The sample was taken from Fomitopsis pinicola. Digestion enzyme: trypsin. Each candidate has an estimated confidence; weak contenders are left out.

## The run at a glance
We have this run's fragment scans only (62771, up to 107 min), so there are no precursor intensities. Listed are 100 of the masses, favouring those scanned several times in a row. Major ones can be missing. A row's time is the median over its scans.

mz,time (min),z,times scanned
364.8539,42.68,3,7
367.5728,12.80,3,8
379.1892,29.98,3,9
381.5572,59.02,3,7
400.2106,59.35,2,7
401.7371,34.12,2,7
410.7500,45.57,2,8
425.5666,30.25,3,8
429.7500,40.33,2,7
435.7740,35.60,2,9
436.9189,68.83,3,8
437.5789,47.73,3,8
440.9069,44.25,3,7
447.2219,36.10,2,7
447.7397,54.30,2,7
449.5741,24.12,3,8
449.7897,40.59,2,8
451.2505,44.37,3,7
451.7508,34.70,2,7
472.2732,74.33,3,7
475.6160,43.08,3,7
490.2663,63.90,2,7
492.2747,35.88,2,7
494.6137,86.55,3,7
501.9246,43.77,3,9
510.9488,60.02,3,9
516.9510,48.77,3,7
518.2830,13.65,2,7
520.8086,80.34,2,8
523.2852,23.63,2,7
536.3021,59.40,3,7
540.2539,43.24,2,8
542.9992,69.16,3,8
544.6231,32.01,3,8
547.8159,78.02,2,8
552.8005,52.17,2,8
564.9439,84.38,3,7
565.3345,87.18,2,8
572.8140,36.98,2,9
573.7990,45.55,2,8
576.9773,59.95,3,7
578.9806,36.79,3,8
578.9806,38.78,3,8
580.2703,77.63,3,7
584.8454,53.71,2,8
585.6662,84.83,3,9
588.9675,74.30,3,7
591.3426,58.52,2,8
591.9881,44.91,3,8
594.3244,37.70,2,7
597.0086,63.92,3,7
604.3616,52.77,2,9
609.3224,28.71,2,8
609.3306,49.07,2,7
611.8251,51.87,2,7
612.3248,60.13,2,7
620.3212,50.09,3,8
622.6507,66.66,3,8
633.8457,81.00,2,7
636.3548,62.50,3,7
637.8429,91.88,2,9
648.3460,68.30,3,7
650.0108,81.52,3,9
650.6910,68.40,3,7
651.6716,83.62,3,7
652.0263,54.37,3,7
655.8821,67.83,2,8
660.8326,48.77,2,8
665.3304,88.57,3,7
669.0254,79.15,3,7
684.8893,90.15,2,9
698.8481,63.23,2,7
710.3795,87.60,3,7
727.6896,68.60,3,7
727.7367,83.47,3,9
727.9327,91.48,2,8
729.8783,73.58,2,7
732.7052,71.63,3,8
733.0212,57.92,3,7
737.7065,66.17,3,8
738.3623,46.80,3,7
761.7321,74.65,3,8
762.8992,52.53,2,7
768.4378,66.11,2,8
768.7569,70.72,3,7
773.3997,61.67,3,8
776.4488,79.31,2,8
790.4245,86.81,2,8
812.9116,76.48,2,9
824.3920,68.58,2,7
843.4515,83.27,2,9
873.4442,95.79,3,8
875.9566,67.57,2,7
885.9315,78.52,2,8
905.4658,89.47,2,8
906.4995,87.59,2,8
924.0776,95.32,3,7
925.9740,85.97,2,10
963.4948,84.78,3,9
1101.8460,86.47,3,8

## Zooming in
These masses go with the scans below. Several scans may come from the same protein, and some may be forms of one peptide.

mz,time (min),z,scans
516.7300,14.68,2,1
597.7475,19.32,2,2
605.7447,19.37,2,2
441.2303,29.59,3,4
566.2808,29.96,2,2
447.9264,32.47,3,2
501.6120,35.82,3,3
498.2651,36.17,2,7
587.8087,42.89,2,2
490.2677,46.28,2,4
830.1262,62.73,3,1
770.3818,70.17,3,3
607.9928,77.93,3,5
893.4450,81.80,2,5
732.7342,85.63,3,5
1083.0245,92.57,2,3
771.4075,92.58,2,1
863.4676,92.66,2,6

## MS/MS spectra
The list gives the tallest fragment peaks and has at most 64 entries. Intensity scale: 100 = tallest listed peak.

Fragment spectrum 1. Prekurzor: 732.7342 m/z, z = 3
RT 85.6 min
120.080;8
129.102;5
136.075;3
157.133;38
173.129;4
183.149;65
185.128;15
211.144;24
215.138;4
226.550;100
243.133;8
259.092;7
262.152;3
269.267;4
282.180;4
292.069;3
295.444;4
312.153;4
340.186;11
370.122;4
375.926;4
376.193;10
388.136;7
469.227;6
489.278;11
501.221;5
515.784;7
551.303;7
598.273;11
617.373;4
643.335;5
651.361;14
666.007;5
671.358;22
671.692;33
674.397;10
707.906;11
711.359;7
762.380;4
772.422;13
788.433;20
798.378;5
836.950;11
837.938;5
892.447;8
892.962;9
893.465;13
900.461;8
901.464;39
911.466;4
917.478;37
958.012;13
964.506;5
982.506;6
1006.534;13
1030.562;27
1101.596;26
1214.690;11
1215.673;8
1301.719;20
Peaks accounted for: 262.15 y2 +SR, 376.19 y3 +N, 489.28 y4 +I, 617.37 y5 +K, 674.40 y6 +G, 788.43 y7 +N, 917.48 y8 +E, 1030.56 y9 +I, 515.78 y9++, 1101.60 y10 +A, 551.30 y10++, 1214.69 y11 +L, 1301.72 y12 +S, 651.36 y12++, 707.91 y13++ +L, 772.42 y14++ +E, 836.95 y15++ +E, 901.46 y16++ +E, 958.01 y17++ +I, 1006.53 y18++ +P, 671.36 y18+++, 185.13 b2 +AL, 282.18 b3 +P, 982.51 b9, 900.46 y8-NH3, 892.96 y16-NH3++, 964.51 b9-H2O, 157.13 a2, 183.15 int(LP-CO), 211.14 int(LP), 215.14 int(IE-CO), 243.13 int(IE), 259.09 int(EE), 340.19 int(PIE), 370.12 int(EEE-H2O), 388.14 int(EEE), 469.23 int(PIEE), 501.22 int(IEEE), 598.27 int(PIEEE), 711.36 int(PIEEEL), 671.69 y18+++ M+1, 893.47 y16-NH3++ M+1
Assignment: ALPIEEELSLAIENGKINSR (confidence 99%)
Protein: Elongation factor 2 (FOMPIDRAFT_1023239, S8E972, Fomitopsis schrenkii)

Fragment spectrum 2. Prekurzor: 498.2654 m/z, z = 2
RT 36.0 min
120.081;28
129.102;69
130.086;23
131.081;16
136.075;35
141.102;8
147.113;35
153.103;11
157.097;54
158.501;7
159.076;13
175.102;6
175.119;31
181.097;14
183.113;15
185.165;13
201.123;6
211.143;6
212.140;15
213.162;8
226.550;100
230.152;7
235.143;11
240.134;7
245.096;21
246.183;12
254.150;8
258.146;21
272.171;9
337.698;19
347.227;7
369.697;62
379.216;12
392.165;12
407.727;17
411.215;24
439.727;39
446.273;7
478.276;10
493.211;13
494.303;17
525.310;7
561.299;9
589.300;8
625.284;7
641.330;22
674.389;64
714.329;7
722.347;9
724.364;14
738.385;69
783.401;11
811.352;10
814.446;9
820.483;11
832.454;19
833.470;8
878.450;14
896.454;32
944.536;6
Peaks accounted for: 147.11 y1 +K, 246.18 y2 +V, 347.23 y3 +T, 494.30 y4 +F, 641.33 y5 +M(ox), 738.39 y6 +P, 369.70 y6++, 896.45 y8 +GT, 157.10 b2 +VG, 258.15 b3 +T, 130.09 y1-NH3, 674.39 y6-CH4SO, 337.70 y6-CH4SO++, 411.22 y7-H2O++, 832.45 y8-CH4SO, 878.45 y8-H2O, 439.73 y8-H2O++, 240.13 b3-H2O, 129.10 a2, 230.15 a3, 131.08 int(GT-CO), 159.08 int(GT), 183.11 int(TV-H2O), 201.12 int(TV), 245.10 int(PM(ox)), 392.17 int(PM(ox)F), 493.21 int(TPM(ox)F), 120.08 F immonium
Assignment: VGTPM(ox)FTVK (confidence 99%)
Protein: Elongation factor 2 (FOMPIDRAFT_1023239, S8E972, Fomitopsis schrenkii)

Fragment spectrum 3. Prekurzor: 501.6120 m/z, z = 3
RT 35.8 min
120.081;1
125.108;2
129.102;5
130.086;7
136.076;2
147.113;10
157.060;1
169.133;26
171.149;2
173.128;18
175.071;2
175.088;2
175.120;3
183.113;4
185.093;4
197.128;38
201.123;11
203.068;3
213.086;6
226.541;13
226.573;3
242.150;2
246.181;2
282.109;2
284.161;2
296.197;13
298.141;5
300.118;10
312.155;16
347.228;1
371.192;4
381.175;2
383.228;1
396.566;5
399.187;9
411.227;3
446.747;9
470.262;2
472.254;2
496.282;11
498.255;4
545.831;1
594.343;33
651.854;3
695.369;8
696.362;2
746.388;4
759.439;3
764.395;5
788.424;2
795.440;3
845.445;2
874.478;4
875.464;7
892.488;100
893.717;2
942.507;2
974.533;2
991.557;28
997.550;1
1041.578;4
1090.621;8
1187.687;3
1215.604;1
Peaks accounted for: 147.11 y1 +K, 246.18 y2 +V, 347.23 y3 +T, 795.44 y6 +YRE, 892.49 y7 +P, 446.75 y7++, 991.56 y8 +V, 496.28 y8++, 1090.62 y9 +V, 1187.69 y10 +P, 594.34 y10++, 396.57 y10+++, 651.85 y11++ +D, 695.37 y12++ +S, 201.12 b2 +IS, 129.10 y1-H2O, 130.09 y1-NH3, 874.48 y7-H2O, 875.46 y7-NH3, 974.53 y8-NH3, 183.11 b2-H2O, 298.14 b3-H2O, 173.13 a2, 169.13 int(PV-CO), 175.07 int(SD-CO), 185.09 int(DP-CO), 197.13 int(PV), 203.07 int(SD), 213.09 int(DP), 282.11 int(SDP-H2O), 296.20 int(PVV), 300.12 int(SDP), 312.16 int(DPV), 399.19 int(SDPV), 136.08 Y immonium
Assignment: ISDPVVPYRETVK (confidence 99%)
Protein: Elongation factor 2 (FOMPIDRAFT_1023239, S8E972, Fomitopsis schrenkii)

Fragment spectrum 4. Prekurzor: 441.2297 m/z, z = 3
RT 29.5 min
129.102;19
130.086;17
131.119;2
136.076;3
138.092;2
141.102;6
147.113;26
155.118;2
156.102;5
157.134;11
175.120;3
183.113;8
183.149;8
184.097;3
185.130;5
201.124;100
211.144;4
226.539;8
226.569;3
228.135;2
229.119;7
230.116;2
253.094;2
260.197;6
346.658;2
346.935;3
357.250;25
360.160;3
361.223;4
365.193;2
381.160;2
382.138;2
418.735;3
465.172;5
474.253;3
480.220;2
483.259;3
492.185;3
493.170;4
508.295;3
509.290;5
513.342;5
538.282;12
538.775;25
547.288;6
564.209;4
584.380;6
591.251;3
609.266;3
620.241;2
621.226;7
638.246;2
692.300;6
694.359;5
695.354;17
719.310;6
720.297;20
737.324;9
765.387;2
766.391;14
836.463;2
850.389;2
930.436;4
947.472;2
Peaks accounted for: 147.11 y1 +K, 260.20 y2 +L, 357.25 y3 +P, 513.34 y5 +GV, 584.38 y6 +A, 361.22 y7++ +H, 836.46 y8 +D, 418.74 y8++, 483.26 y9++ +E, 547.29 y10++ +Q, 365.19 y10+++, 229.12 b2 +DL, 129.10 y1-H2O, 130.09 y1-NH3, 474.25 y9-H2O++, 538.28 y10-H2O++, 538.78 y10-NH3++, 720.30 b6-H2O, 201.12 a2, 183.15 int(PL-CO), 211.14 int(PL), 228.14 int(AGV), 253.09 int(DH), 382.14 int(EDH)
Assignment: DLQEDHAGVPLK (confidence 99%)
Protein: Elongation factor 2 (FOMPIDRAFT_1023239, S8E972, Fomitopsis schrenkii)

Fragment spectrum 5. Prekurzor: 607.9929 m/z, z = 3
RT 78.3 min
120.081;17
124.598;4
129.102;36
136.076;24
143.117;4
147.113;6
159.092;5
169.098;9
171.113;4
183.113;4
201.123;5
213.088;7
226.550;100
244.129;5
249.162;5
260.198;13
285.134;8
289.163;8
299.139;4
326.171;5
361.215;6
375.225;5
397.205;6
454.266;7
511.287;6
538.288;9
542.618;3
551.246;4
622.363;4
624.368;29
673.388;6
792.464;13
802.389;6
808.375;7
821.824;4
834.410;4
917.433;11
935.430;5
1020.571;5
Peaks accounted for: 260.20 y2 +KL, 375.23 y3 +D, 538.29 y4 +Y, 802.39 y6 +TY, 917.43 y7 +D, 171.11 b2 +GL, 511.29 b5 +KPD, 624.37 b6 +I, 361.22 b7++ +P, 792.46 b8 +A, 1020.57 b10 +LD, 143.12 a2, 326.17 int(PDI), 397.21 int(DIPA), 454.27 int(LKPD), 136.08 Y immonium
Assignment: GLKPDIPALDTYYDKL (confidence 99%)
Protein: Elongation factor 2 (FOMPIDRAFT_1023239, S8E972, Fomitopsis schrenkii)

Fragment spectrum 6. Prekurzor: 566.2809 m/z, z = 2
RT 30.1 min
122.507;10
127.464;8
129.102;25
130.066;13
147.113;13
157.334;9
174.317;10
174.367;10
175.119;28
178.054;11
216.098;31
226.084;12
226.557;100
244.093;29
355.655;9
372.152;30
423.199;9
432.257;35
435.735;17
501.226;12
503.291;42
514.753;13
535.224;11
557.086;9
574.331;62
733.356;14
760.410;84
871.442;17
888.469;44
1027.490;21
Peaks accounted for: nothing assigned
Assignment: none found

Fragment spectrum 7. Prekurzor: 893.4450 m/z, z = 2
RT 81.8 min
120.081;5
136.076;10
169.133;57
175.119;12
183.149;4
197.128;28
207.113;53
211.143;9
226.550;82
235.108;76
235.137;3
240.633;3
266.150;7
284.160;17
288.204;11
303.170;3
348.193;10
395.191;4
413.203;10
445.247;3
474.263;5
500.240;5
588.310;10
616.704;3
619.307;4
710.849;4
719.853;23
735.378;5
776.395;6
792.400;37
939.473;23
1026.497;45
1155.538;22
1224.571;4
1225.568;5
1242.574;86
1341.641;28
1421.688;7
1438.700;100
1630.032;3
Peaks accounted for: 175.12 y1 +R, 288.20 y2 +L, 474.26 y4 +GE, 588.31 y5 +N, 735.38 y6 +F, 792.40 y7 +G, 939.47 y8 +F, 1026.50 y9 +S, 1155.54 y10 +E, 1242.57 y11 +S, 1341.64 y12 +V, 1438.70 y13 +P, 719.85 y13++, 776.40 y14++ +L, 235.11 b2 +AY, 348.19 b3 +L, 445.25 b4 +P, 1224.57 y11-H2O, 710.85 y13-H2O++, 207.11 a2, 169.13 int(PV-CO), 183.15 int(LP-CO), 197.13 int(PV), 211.14 int(LP), 266.15 int(PVS-H2O), 284.16 int(PVS), 413.20 int(PVSE), 120.08 F immonium, 136.08 Y immonium, 1225.57 y11-H2O M+1
Assignment: AYLPVSESFGFNGELR (confidence 99%)
Protein: Elongation factor 2 (FOMPIDRAFT_1023239, S8E972, Fomitopsis schrenkii)

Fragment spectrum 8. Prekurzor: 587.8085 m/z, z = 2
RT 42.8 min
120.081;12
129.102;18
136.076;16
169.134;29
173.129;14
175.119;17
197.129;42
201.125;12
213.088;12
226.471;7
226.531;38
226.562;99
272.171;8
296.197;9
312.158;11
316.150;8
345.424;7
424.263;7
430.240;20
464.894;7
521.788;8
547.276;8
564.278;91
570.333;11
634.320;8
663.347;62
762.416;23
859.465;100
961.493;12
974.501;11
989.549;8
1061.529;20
Relative to scan 3, this peptide measures about 328.21 Da lighter. Recurring here: scan 3's b2. Moved by the same mass, divided by the ion's charge: that scan's y7 to 564.28 (y4 here), y8 to 663.35 (y5 here), y9 to 762.42 (y6 here), y10 to 859.47 (y7 here), y10++ to 430.24 (y7++ here).
Peaks accounted for: 564.28 y4, 663.35 y5 +V, 762.42 y6 +V, 859.47 y7 +P, 430.24 y7++, 974.50 y8 +D, 1061.53 y9 +S, 201.13 b2 +IS, 316.15 b3 +D, 173.13 a2, 169.13 int(PV-CO), 197.13 int(PV), 213.09 int(DP), 296.20 int(PVV), 312.16 int(DPV), 136.08 Y immonium
Assignment: ISDPVVPYRE (confidence 99%)
Protein: Elongation factor 2 (FOMPIDRAFT_1023239, S8E972, Fomitopsis schrenkii)

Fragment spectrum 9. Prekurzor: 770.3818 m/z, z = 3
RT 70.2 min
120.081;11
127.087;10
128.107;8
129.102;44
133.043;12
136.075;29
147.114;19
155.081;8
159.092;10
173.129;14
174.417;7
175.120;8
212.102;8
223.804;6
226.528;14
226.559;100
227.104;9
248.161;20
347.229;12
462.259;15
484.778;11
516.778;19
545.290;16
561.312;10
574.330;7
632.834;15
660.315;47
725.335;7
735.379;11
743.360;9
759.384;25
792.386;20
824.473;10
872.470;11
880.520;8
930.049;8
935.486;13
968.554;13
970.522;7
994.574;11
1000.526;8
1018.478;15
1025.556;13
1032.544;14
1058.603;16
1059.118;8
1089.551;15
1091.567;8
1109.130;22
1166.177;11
Peaks accounted for: 147.11 y1 +K, 248.16 y2 +T, 347.23 y3 +V, 462.26 y4 +D, 935.49 y8, 1032.54 y9 +P, 516.78 y9++, 1089.55 y10 +G, 545.29 y10++, 759.38 y14++, 735.38 b5, 792.39 b6 +G, 1018.48 b8 +PE, 129.10 y1-H2O, 484.78 y9-CH4SO++, 120.08 F immonium, 133.04 C(cam) immonium, 159.09 W immonium
Assignment: KIWC(cam)FGPETTGPNM(ox)LVDVTK (confidence 99%)
Protein: Elongation factor 2 (FOMPIDRAFT_1023239, S8E972, Fomitopsis schrenkii)

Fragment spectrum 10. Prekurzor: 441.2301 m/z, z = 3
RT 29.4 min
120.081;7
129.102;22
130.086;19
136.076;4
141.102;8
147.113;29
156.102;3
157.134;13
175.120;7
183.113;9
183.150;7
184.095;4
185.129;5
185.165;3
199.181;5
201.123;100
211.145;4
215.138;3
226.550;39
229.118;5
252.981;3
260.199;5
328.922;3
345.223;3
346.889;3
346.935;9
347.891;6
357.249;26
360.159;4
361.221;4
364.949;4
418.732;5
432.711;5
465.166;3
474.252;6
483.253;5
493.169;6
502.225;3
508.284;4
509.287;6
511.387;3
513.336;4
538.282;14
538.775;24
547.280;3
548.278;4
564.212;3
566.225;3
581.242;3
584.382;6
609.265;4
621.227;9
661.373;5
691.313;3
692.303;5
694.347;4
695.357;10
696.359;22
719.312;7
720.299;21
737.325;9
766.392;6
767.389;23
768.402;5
The same precursor as scan 4 and at about the same time. Shared peaks include scan 4's y2, y3, y5, y6, y7++, y8++, y9++ and y10++.
Peaks accounted for: 147.11 y1 +K, 260.20 y2 +L, 357.25 y3 +P, 513.34 y5 +GV, 584.38 y6 +A, 361.22 y7++ +H, 418.73 y8++ +D, 483.25 y9++ +E, 547.28 y10++ +Q, 229.12 b2 +DL, 129.10 y1-H2O, 130.09 y1-NH3, 474.25 y9-H2O++, 538.28 y10-H2O++, 538.78 y10-NH3++, 720.30 b6-H2O, 201.12 a2, 183.15 int(PL-CO), 211.15 int(PL)
Assignment: DLQEDHAGVPLK (confidence 99%)
Protein: Elongation factor 2 (FOMPIDRAFT_1023239, S8E972, Fomitopsis schrenkii)

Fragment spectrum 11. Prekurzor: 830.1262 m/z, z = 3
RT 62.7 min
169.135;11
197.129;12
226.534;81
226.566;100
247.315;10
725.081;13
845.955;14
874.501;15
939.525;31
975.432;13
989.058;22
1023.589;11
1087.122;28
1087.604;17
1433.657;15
Relative to scan 3, the neutral mass is about 985.54 Da heavier. Moved by the same mass, divided by the ion's charge: scan 3's y7++ to 939.53 (y17++ here), y8++ to 989.06 (y18++ here), y10++ to 1087.12 (y20++ here), y10+++ to 725.08 (y20+++ here).
Peaks accounted for: 939.53 y17++, 989.06 y18++ +V, 1087.12 y20++ +PV, 725.08 y20+++
Assignment: ISDPVVPYRETVKAESSIVALSK (confidence 60%)
Protein: Elongation factor 2 (FOMPIDRAFT_1023239, S8E972, Fomitopsis schrenkii), if the peptide is right

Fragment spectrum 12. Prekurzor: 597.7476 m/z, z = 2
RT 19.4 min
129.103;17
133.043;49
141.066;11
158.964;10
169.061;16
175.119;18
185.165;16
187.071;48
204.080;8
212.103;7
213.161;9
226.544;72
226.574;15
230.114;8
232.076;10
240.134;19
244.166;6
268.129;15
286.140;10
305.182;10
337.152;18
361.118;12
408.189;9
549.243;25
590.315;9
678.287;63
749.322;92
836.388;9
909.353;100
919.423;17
Peaks accounted for: 175.12 y1 +R, 549.24 y4 +ENM, 678.29 y5 +E, 749.32 y6 +A, 909.35 y7 +C(cam), 187.07 b2 +EG, 286.14 b3 +V, 169.06 b2-H2O, 268.13 b3-H2O, 204.08 int(C(cam)A-CO), 232.08 int(C(cam)A), 361.12 int(C(cam)AE), 133.04 C(cam) immonium
Assignment: EGVC(cam)AEENMR (confidence 99%)
Protein: Elongation factor 2 (FOMPIDRAFT_1023239, S8E972, Fomitopsis schrenkii)

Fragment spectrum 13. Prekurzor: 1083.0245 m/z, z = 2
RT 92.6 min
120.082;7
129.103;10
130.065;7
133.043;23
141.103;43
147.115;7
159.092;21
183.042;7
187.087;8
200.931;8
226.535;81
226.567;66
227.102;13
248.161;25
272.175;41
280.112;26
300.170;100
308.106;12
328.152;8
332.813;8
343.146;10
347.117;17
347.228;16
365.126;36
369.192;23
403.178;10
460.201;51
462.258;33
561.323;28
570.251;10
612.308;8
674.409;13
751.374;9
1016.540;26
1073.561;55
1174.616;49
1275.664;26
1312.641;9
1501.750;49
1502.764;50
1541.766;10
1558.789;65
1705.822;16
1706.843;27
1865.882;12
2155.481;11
Against scan 9, the neutral mass is about 144.09 Da lighter. Shared peaks include scan 9's y1, y2, y3 and y4.
Peaks accounted for: 147.12 y1 +K, 248.16 y2 +T, 347.23 y3 +V, 462.26 y4 +D, 561.32 y5 +V, 674.41 y6 +L, 1016.54 y9 +PNM, 1073.56 y10 +G, 1174.62 y11 +T, 1275.66 y12 +T, 1501.75 y14 +PE, 751.37 y14++, 1558.79 y15 +G, 1705.82 y16 +F, 1865.88 y17 +C(cam), 300.17 b2 +IW, 460.20 b3 +C(cam), 129.10 y1-H2O, 1541.77 y15-NH3, 272.18 a2, 227.10 int(PE), 280.11 int(C(cam)F-CO), 308.11 int(C(cam)F), 328.15 int(PET), 343.15 int(PNM), 347.12 int(WC(cam)), 365.13 int(C(cam)FG), 120.08 F immonium, 133.04 C(cam) immonium, 159.09 W immonium, 1502.76 y14 M+1
Assignment: IWC(cam)FGPETTGPNMLVDVTK (confidence 99%)
Protein: Elongation factor 2 (FOMPIDRAFT_1023239, S8E972, Fomitopsis schrenkii)

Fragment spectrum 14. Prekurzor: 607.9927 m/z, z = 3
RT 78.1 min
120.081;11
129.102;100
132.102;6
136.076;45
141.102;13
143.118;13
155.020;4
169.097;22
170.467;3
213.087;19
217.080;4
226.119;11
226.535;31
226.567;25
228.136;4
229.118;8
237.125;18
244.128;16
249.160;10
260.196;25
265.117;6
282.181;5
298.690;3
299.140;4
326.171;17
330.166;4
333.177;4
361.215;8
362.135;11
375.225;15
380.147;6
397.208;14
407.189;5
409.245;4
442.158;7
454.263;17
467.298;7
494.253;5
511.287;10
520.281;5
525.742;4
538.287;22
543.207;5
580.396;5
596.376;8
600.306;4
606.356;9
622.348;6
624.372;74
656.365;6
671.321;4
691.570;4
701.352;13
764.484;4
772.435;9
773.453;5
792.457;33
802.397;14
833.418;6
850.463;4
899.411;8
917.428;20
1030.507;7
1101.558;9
Same precursor as scan 5 and at about the same time. Shared peaks include scan 5's b6, b7++, b8, y2, y3, y4, y6 and y7.
Peaks accounted for: 132.10 y1 +L, 260.20 y2 +K, 375.23 y3 +D, 538.29 y4 +Y, 701.35 y5 +Y, 802.40 y6 +T, 917.43 y7 +D, 1030.51 y8 +L, 511.29 b5, 624.37 b6 +I, 361.22 b7++ +P, 792.46 b8 +A, 520.28 y4-H2O, 899.41 y7-H2O, 282.18 b3-NH3, 141.10 b3-H2O++, 606.36 b6-H2O, 143.12 a2, 596.38 a6, 169.10 int(PA), 213.09 int(PD), 217.08 int(DT), 229.12 int(DI), 237.13 int(TY-CO), 244.13 int(DK), 265.12 int(TY), 326.17 int(PDI), 330.17 int(LDT), 362.14 int(DTY-H2O), 380.15 int(DTY), 397.21 int(DIPA), 407.19 int(YDK), 442.16 int(YYD), 454.26 int(LKPD), 543.21 int(DTYY), 136.08 Y immonium
Assignment: GLKPDIPALDTYYDKL (confidence 99%)
Protein: Elongation factor 2 (FOMPIDRAFT_1023239, S8E972, Fomitopsis schrenkii)

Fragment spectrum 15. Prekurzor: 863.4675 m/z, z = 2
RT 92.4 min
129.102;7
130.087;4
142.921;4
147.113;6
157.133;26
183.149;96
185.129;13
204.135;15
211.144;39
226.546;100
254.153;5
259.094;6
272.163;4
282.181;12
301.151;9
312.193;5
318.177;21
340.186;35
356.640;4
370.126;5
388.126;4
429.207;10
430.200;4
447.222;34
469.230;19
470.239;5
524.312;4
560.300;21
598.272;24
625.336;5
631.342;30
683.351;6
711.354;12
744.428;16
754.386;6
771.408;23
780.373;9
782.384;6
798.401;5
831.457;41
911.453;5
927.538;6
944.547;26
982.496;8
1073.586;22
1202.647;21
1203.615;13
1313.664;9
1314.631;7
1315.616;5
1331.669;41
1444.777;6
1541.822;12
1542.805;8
Compared with scan 1, the neutral mass is about 470.26 Da lighter. The peaks in common include that scan's b2, b3 and b9. Moved by the same mass: that scan's y5 to 147.11 (y1 here), y6 to 204.14 (y2 here), y7 to 318.18 (y3 here), y8 to 447.22 (y4 here), y9 to 560.30 (y5 here).
Peaks accounted for: 147.11 y1 +K, 204.14 y2 +G, 318.18 y3 +N, 447.22 y4 +E, 560.30 y5 +I, 631.34 y6 +A, 744.43 y7 +L, 831.46 y8 +S, 944.55 y9 +L, 1073.59 y10 +E, 1202.65 y11 +E, 1331.67 y12 +E, 1444.78 y13 +I, 1541.82 y14 +P, 771.41 y14++, 185.13 b2 +AL, 282.18 b3 +P, 524.31 b5 +IE, 782.38 b7 +EE, 982.50 b9 +LS, 129.10 y1-H2O, 130.09 y1-NH3, 301.15 y3-NH3, 429.21 y4-H2O, 430.20 y4-NH3, 1313.66 y12-H2O, 1314.63 y12-NH3, 157.13 a2, 183.15 int(LP-CO), 211.14 int(LP), 259.09 int(EE), 272.16 int(SLA), 340.19 int(PIE), 469.23 int(PIEE), 598.27 int(PIEEE), 711.35 int(PIEEEL)
Assignment: ALPIEEELSLAIENGK (confidence 99%)
Protein: Elongation factor 2 (FOMPIDRAFT_1023239, S8E972, Fomitopsis schrenkii)

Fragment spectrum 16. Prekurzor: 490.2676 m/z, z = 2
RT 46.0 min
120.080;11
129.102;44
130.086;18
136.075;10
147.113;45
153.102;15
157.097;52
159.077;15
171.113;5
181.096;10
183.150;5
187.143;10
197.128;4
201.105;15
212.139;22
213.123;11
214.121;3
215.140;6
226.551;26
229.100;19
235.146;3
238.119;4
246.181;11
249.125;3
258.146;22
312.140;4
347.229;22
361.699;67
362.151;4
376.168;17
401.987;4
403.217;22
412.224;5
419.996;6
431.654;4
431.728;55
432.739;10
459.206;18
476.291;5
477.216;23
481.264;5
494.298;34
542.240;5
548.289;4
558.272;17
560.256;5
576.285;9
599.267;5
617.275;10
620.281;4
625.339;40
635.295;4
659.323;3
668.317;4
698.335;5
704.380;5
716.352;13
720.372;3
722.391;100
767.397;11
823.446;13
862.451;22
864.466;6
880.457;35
Compared with scan 2, the neutral mass is about 16.00 Da lighter. The peaks in common include scan 2's b2, b3, y1, y2, y3 and y4. Shifted by that mass, divided by the ion's charge: scan 2's y5 to 625.34, y6 to 722.39, y6++ to 361.70, y8 to 880.46.
Peaks accounted for: 147.11 y1 +K, 246.18 y2 +V, 347.23 y3 +T, 494.30 y4 +F, 625.34 y5 +M, 722.39 y6 +P, 361.70 y6++, 823.45 y7 +T, 412.22 y7++, 880.46 y8 +G, 157.10 b2 +VG, 258.15 b3 +T, 130.09 y1-NH3, 476.29 y4-H2O, 704.38 y6-H2O, 403.22 y7-H2O++, 862.45 y8-H2O, 431.73 y8-H2O++, 129.10 a2, 481.26 parent-H2O++, 159.08 int(GT), 201.11 int(PM-CO), 229.10 int(PM), 249.13 int(FT), 376.17 int(PMF), 477.22 int(TPMF), 576.29 int(PMFTV), 120.08 F immonium
Assignment: VGTPMFTVK (confidence 99%)
Protein: Elongation factor 2 (FOMPIDRAFT_1023239, S8E972, Fomitopsis schrenkii)

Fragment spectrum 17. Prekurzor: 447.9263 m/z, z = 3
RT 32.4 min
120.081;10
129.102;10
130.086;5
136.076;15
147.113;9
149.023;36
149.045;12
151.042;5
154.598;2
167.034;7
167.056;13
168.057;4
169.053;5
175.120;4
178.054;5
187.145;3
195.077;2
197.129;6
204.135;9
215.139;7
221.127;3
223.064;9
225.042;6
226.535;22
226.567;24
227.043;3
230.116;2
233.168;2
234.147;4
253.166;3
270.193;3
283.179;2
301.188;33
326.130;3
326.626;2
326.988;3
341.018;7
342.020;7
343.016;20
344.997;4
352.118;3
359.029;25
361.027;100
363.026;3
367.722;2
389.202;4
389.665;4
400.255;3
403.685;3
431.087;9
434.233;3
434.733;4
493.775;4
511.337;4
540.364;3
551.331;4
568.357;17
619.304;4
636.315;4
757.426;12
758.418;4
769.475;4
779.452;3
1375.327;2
Peaks accounted for: 147.11 y1 +K, 204.14 y2 +G, 301.19 y3 +P, 400.26 y4 +V, 270.19 b2 +IR, 511.34 b4 +IQ, 568.36 b5 +G, 779.45 b7 +PN, 129.10 y1-H2O, 130.09 y1-NH3, 283.18 y3-H2O, 253.17 b2-NH3, 551.33 b5-NH3, 540.36 a5, 136.08 Y immonium
Assignment: IRIQGPNYVPGK (confidence 99%)
Protein: Elongation factor 2 (FOMPIDRAFT_1023239, S8E972, Fomitopsis schrenkii)

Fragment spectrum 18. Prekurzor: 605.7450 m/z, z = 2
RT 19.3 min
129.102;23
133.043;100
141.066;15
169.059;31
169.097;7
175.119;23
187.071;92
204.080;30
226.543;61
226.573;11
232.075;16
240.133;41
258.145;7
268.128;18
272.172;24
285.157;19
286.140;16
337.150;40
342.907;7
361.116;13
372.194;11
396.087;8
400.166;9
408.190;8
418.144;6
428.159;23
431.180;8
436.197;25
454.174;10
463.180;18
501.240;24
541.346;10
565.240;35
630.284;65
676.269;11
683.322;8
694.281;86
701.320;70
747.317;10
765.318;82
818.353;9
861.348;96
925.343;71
Relative to scan 12, this peptide measures about 15.99 Da heavier. Recurring here: that scan's b2, b3 and y1. Moved by the same mass: that scan's y4 to 565.24, y5 to 694.28, y6 to 765.32, y7 to 925.34.
Peaks accounted for: 175.12 y1 +R, 436.20 y3 +NM(ox), 565.24 y4 +E, 694.28 y5 +E, 765.32 y6 +A, 925.34 y7 +C(cam), 463.18 y7++, 187.07 b2 +EG, 286.14 b3 +V, 501.24 y4-CH4SO, 630.28 y5-CH4SO, 676.27 y5-H2O, 701.32 y6-CH4SO, 747.32 y6-H2O, 861.35 y7-CH4SO, 431.18 y7-CH4SO++, 454.17 y7-H2O++, 169.06 b2-H2O, 268.13 b3-H2O, 428.16 b4-H2O, 258.15 a3, 204.08 int(C(cam)A-CO), 232.08 int(C(cam)A), 361.12 int(C(cam)AE), 133.04 C(cam) immonium
Assignment: EGVC(cam)AEENM(ox)R (confidence 99%)
Protein: Elongation factor 2 (FOMPIDRAFT_1023239, S8E972, Fomitopsis schrenkii)

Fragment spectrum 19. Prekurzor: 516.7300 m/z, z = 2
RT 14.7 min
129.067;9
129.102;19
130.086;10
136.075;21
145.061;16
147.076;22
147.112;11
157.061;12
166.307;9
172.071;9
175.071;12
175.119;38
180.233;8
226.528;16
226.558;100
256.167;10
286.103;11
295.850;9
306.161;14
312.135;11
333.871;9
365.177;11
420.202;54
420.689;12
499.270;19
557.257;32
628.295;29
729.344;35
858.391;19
Peaks accounted for: 175.12 y1 +R, 306.16 y2 +M, 420.20 y3 +N, 557.26 y4 +H, 628.30 y5 +A, 729.34 y6 +T, 365.18 y6++, 858.39 y7 +E, 175.07 b2 +SS, 420.69 y7-H2O++, 157.06 b2-H2O, 286.10 b3-H2O, 147.08 a2
Assignment: SSETAHNMR (confidence 99%)
Protein: Elongation factor 2 (FOMPIDRAFT_1023239, S8E972, Fomitopsis schrenkii)

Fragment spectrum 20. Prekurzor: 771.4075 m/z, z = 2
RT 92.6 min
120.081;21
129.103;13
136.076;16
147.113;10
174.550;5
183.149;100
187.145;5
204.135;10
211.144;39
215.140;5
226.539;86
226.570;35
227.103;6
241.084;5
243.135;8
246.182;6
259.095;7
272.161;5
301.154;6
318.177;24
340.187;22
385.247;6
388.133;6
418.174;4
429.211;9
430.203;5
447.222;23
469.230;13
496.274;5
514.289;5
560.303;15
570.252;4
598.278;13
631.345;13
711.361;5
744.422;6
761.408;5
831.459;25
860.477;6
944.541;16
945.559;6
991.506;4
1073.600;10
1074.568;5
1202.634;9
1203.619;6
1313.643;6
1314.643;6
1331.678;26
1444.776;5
Against scan 15, the neutral mass is about 184.12 Da lighter. Shared peaks include that scan's y6, y7, y8, y9, y10, y11, y12 and y13. Shifted by that mass: that scan's b5 to 340.19 (b3 here), b7 to 598.28 (b5 here).
Peaks accounted for: 147.11 y1 +K, 204.14 y2 +G, 318.18 y3 +N, 447.22 y4 +E, 560.30 y5 +I, 631.35 y6 +A, 744.42 y7 +L, 831.46 y8 +S, 944.54 y9 +L, 1073.60 y10 +E, 1202.63 y11 +E, 1331.68 y12 +E, 1444.78 y13 +I, 211.14 b2 +PI, 340.19 b3 +E, 469.23 b4 +E, 598.28 b5 +E, 711.36 b6 +L, 129.10 y1-H2O, 301.15 y3-NH3, 429.21 y4-H2O, 1313.64 y12-H2O, 1314.64 y12-NH3, 183.15 a2, 215.14 int(IE-CO), 241.08 int(EE-H2O), 243.14 int(IE), 259.10 int(EE), 272.16 int(SLA), 385.25 int(LSLA), 388.13 int(EEE)
Assignment: PIEEELSLAIENGK (confidence 99%)
Protein: Elongation factor 2 (FOMPIDRAFT_1023239, S8E972, Fomitopsis schrenkii)

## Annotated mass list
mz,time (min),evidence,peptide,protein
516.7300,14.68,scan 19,SSETAHNMR,Elongation factor 2 (S8E972)
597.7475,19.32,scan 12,EGVC(cam)AEENMR,Elongation factor 2 (S8E972)
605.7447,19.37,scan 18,EGVC(cam)AEENM(ox)R,Elongation factor 2 (S8E972)
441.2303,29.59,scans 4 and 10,DLQEDHAGVPLK,Elongation factor 2 (S8E972)
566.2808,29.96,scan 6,unassigned,-
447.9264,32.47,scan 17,IRIQGPNYVPGK,Elongation factor 2 (S8E972)
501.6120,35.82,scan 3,ISDPVVPYRETVK,Elongation factor 2 (S8E972)
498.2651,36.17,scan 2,VGTPM(ox)FTVK,Elongation factor 2 (S8E972)
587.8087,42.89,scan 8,ISDPVVPYRE,Elongation factor 2 (S8E972)
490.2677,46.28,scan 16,VGTPMFTVK,Elongation factor 2 (S8E972)
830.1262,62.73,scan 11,ISDPVVPYRETVKAESSIVALSK (uncertain),"Elongation factor 2 (S8E972), if the peptide is right"
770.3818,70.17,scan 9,KIWC(cam)FGPETTGPNM(ox)LVDVTK,Elongation factor 2 (S8E972)
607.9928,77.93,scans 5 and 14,GLKPDIPALDTYYDKL,Elongation factor 2 (S8E972)
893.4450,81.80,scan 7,AYLPVSESFGFNGELR,Elongation factor 2 (S8E972)
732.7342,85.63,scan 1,ALPIEEELSLAIENGKINSR,Elongation factor 2 (S8E972)
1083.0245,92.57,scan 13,IWC(cam)FGPETTGPNMLVDVTK,Elongation factor 2 (S8E972)
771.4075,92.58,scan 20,PIEEELSLAIENGK,Elongation factor 2 (S8E972)
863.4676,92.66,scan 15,ALPIEEELSLAIENGK,Elongation factor 2 (S8E972)

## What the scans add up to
- Scans 1, 2, 3, 4, 5, 7, 8, 9, 10, 12, 13, 14, 15, 16, 17, 18, 19 and 20: 14 peptides of Elongation factor 2 (FOMPIDRAFT_1023239, S8E972, Fomitopsis schrenkii). These scans cover residues 411-422, 471-479, 544-568, 590-609, 632-651, 673-682, 761-785 and 827-842 of its 842 residues. Scan 11 may belong here too.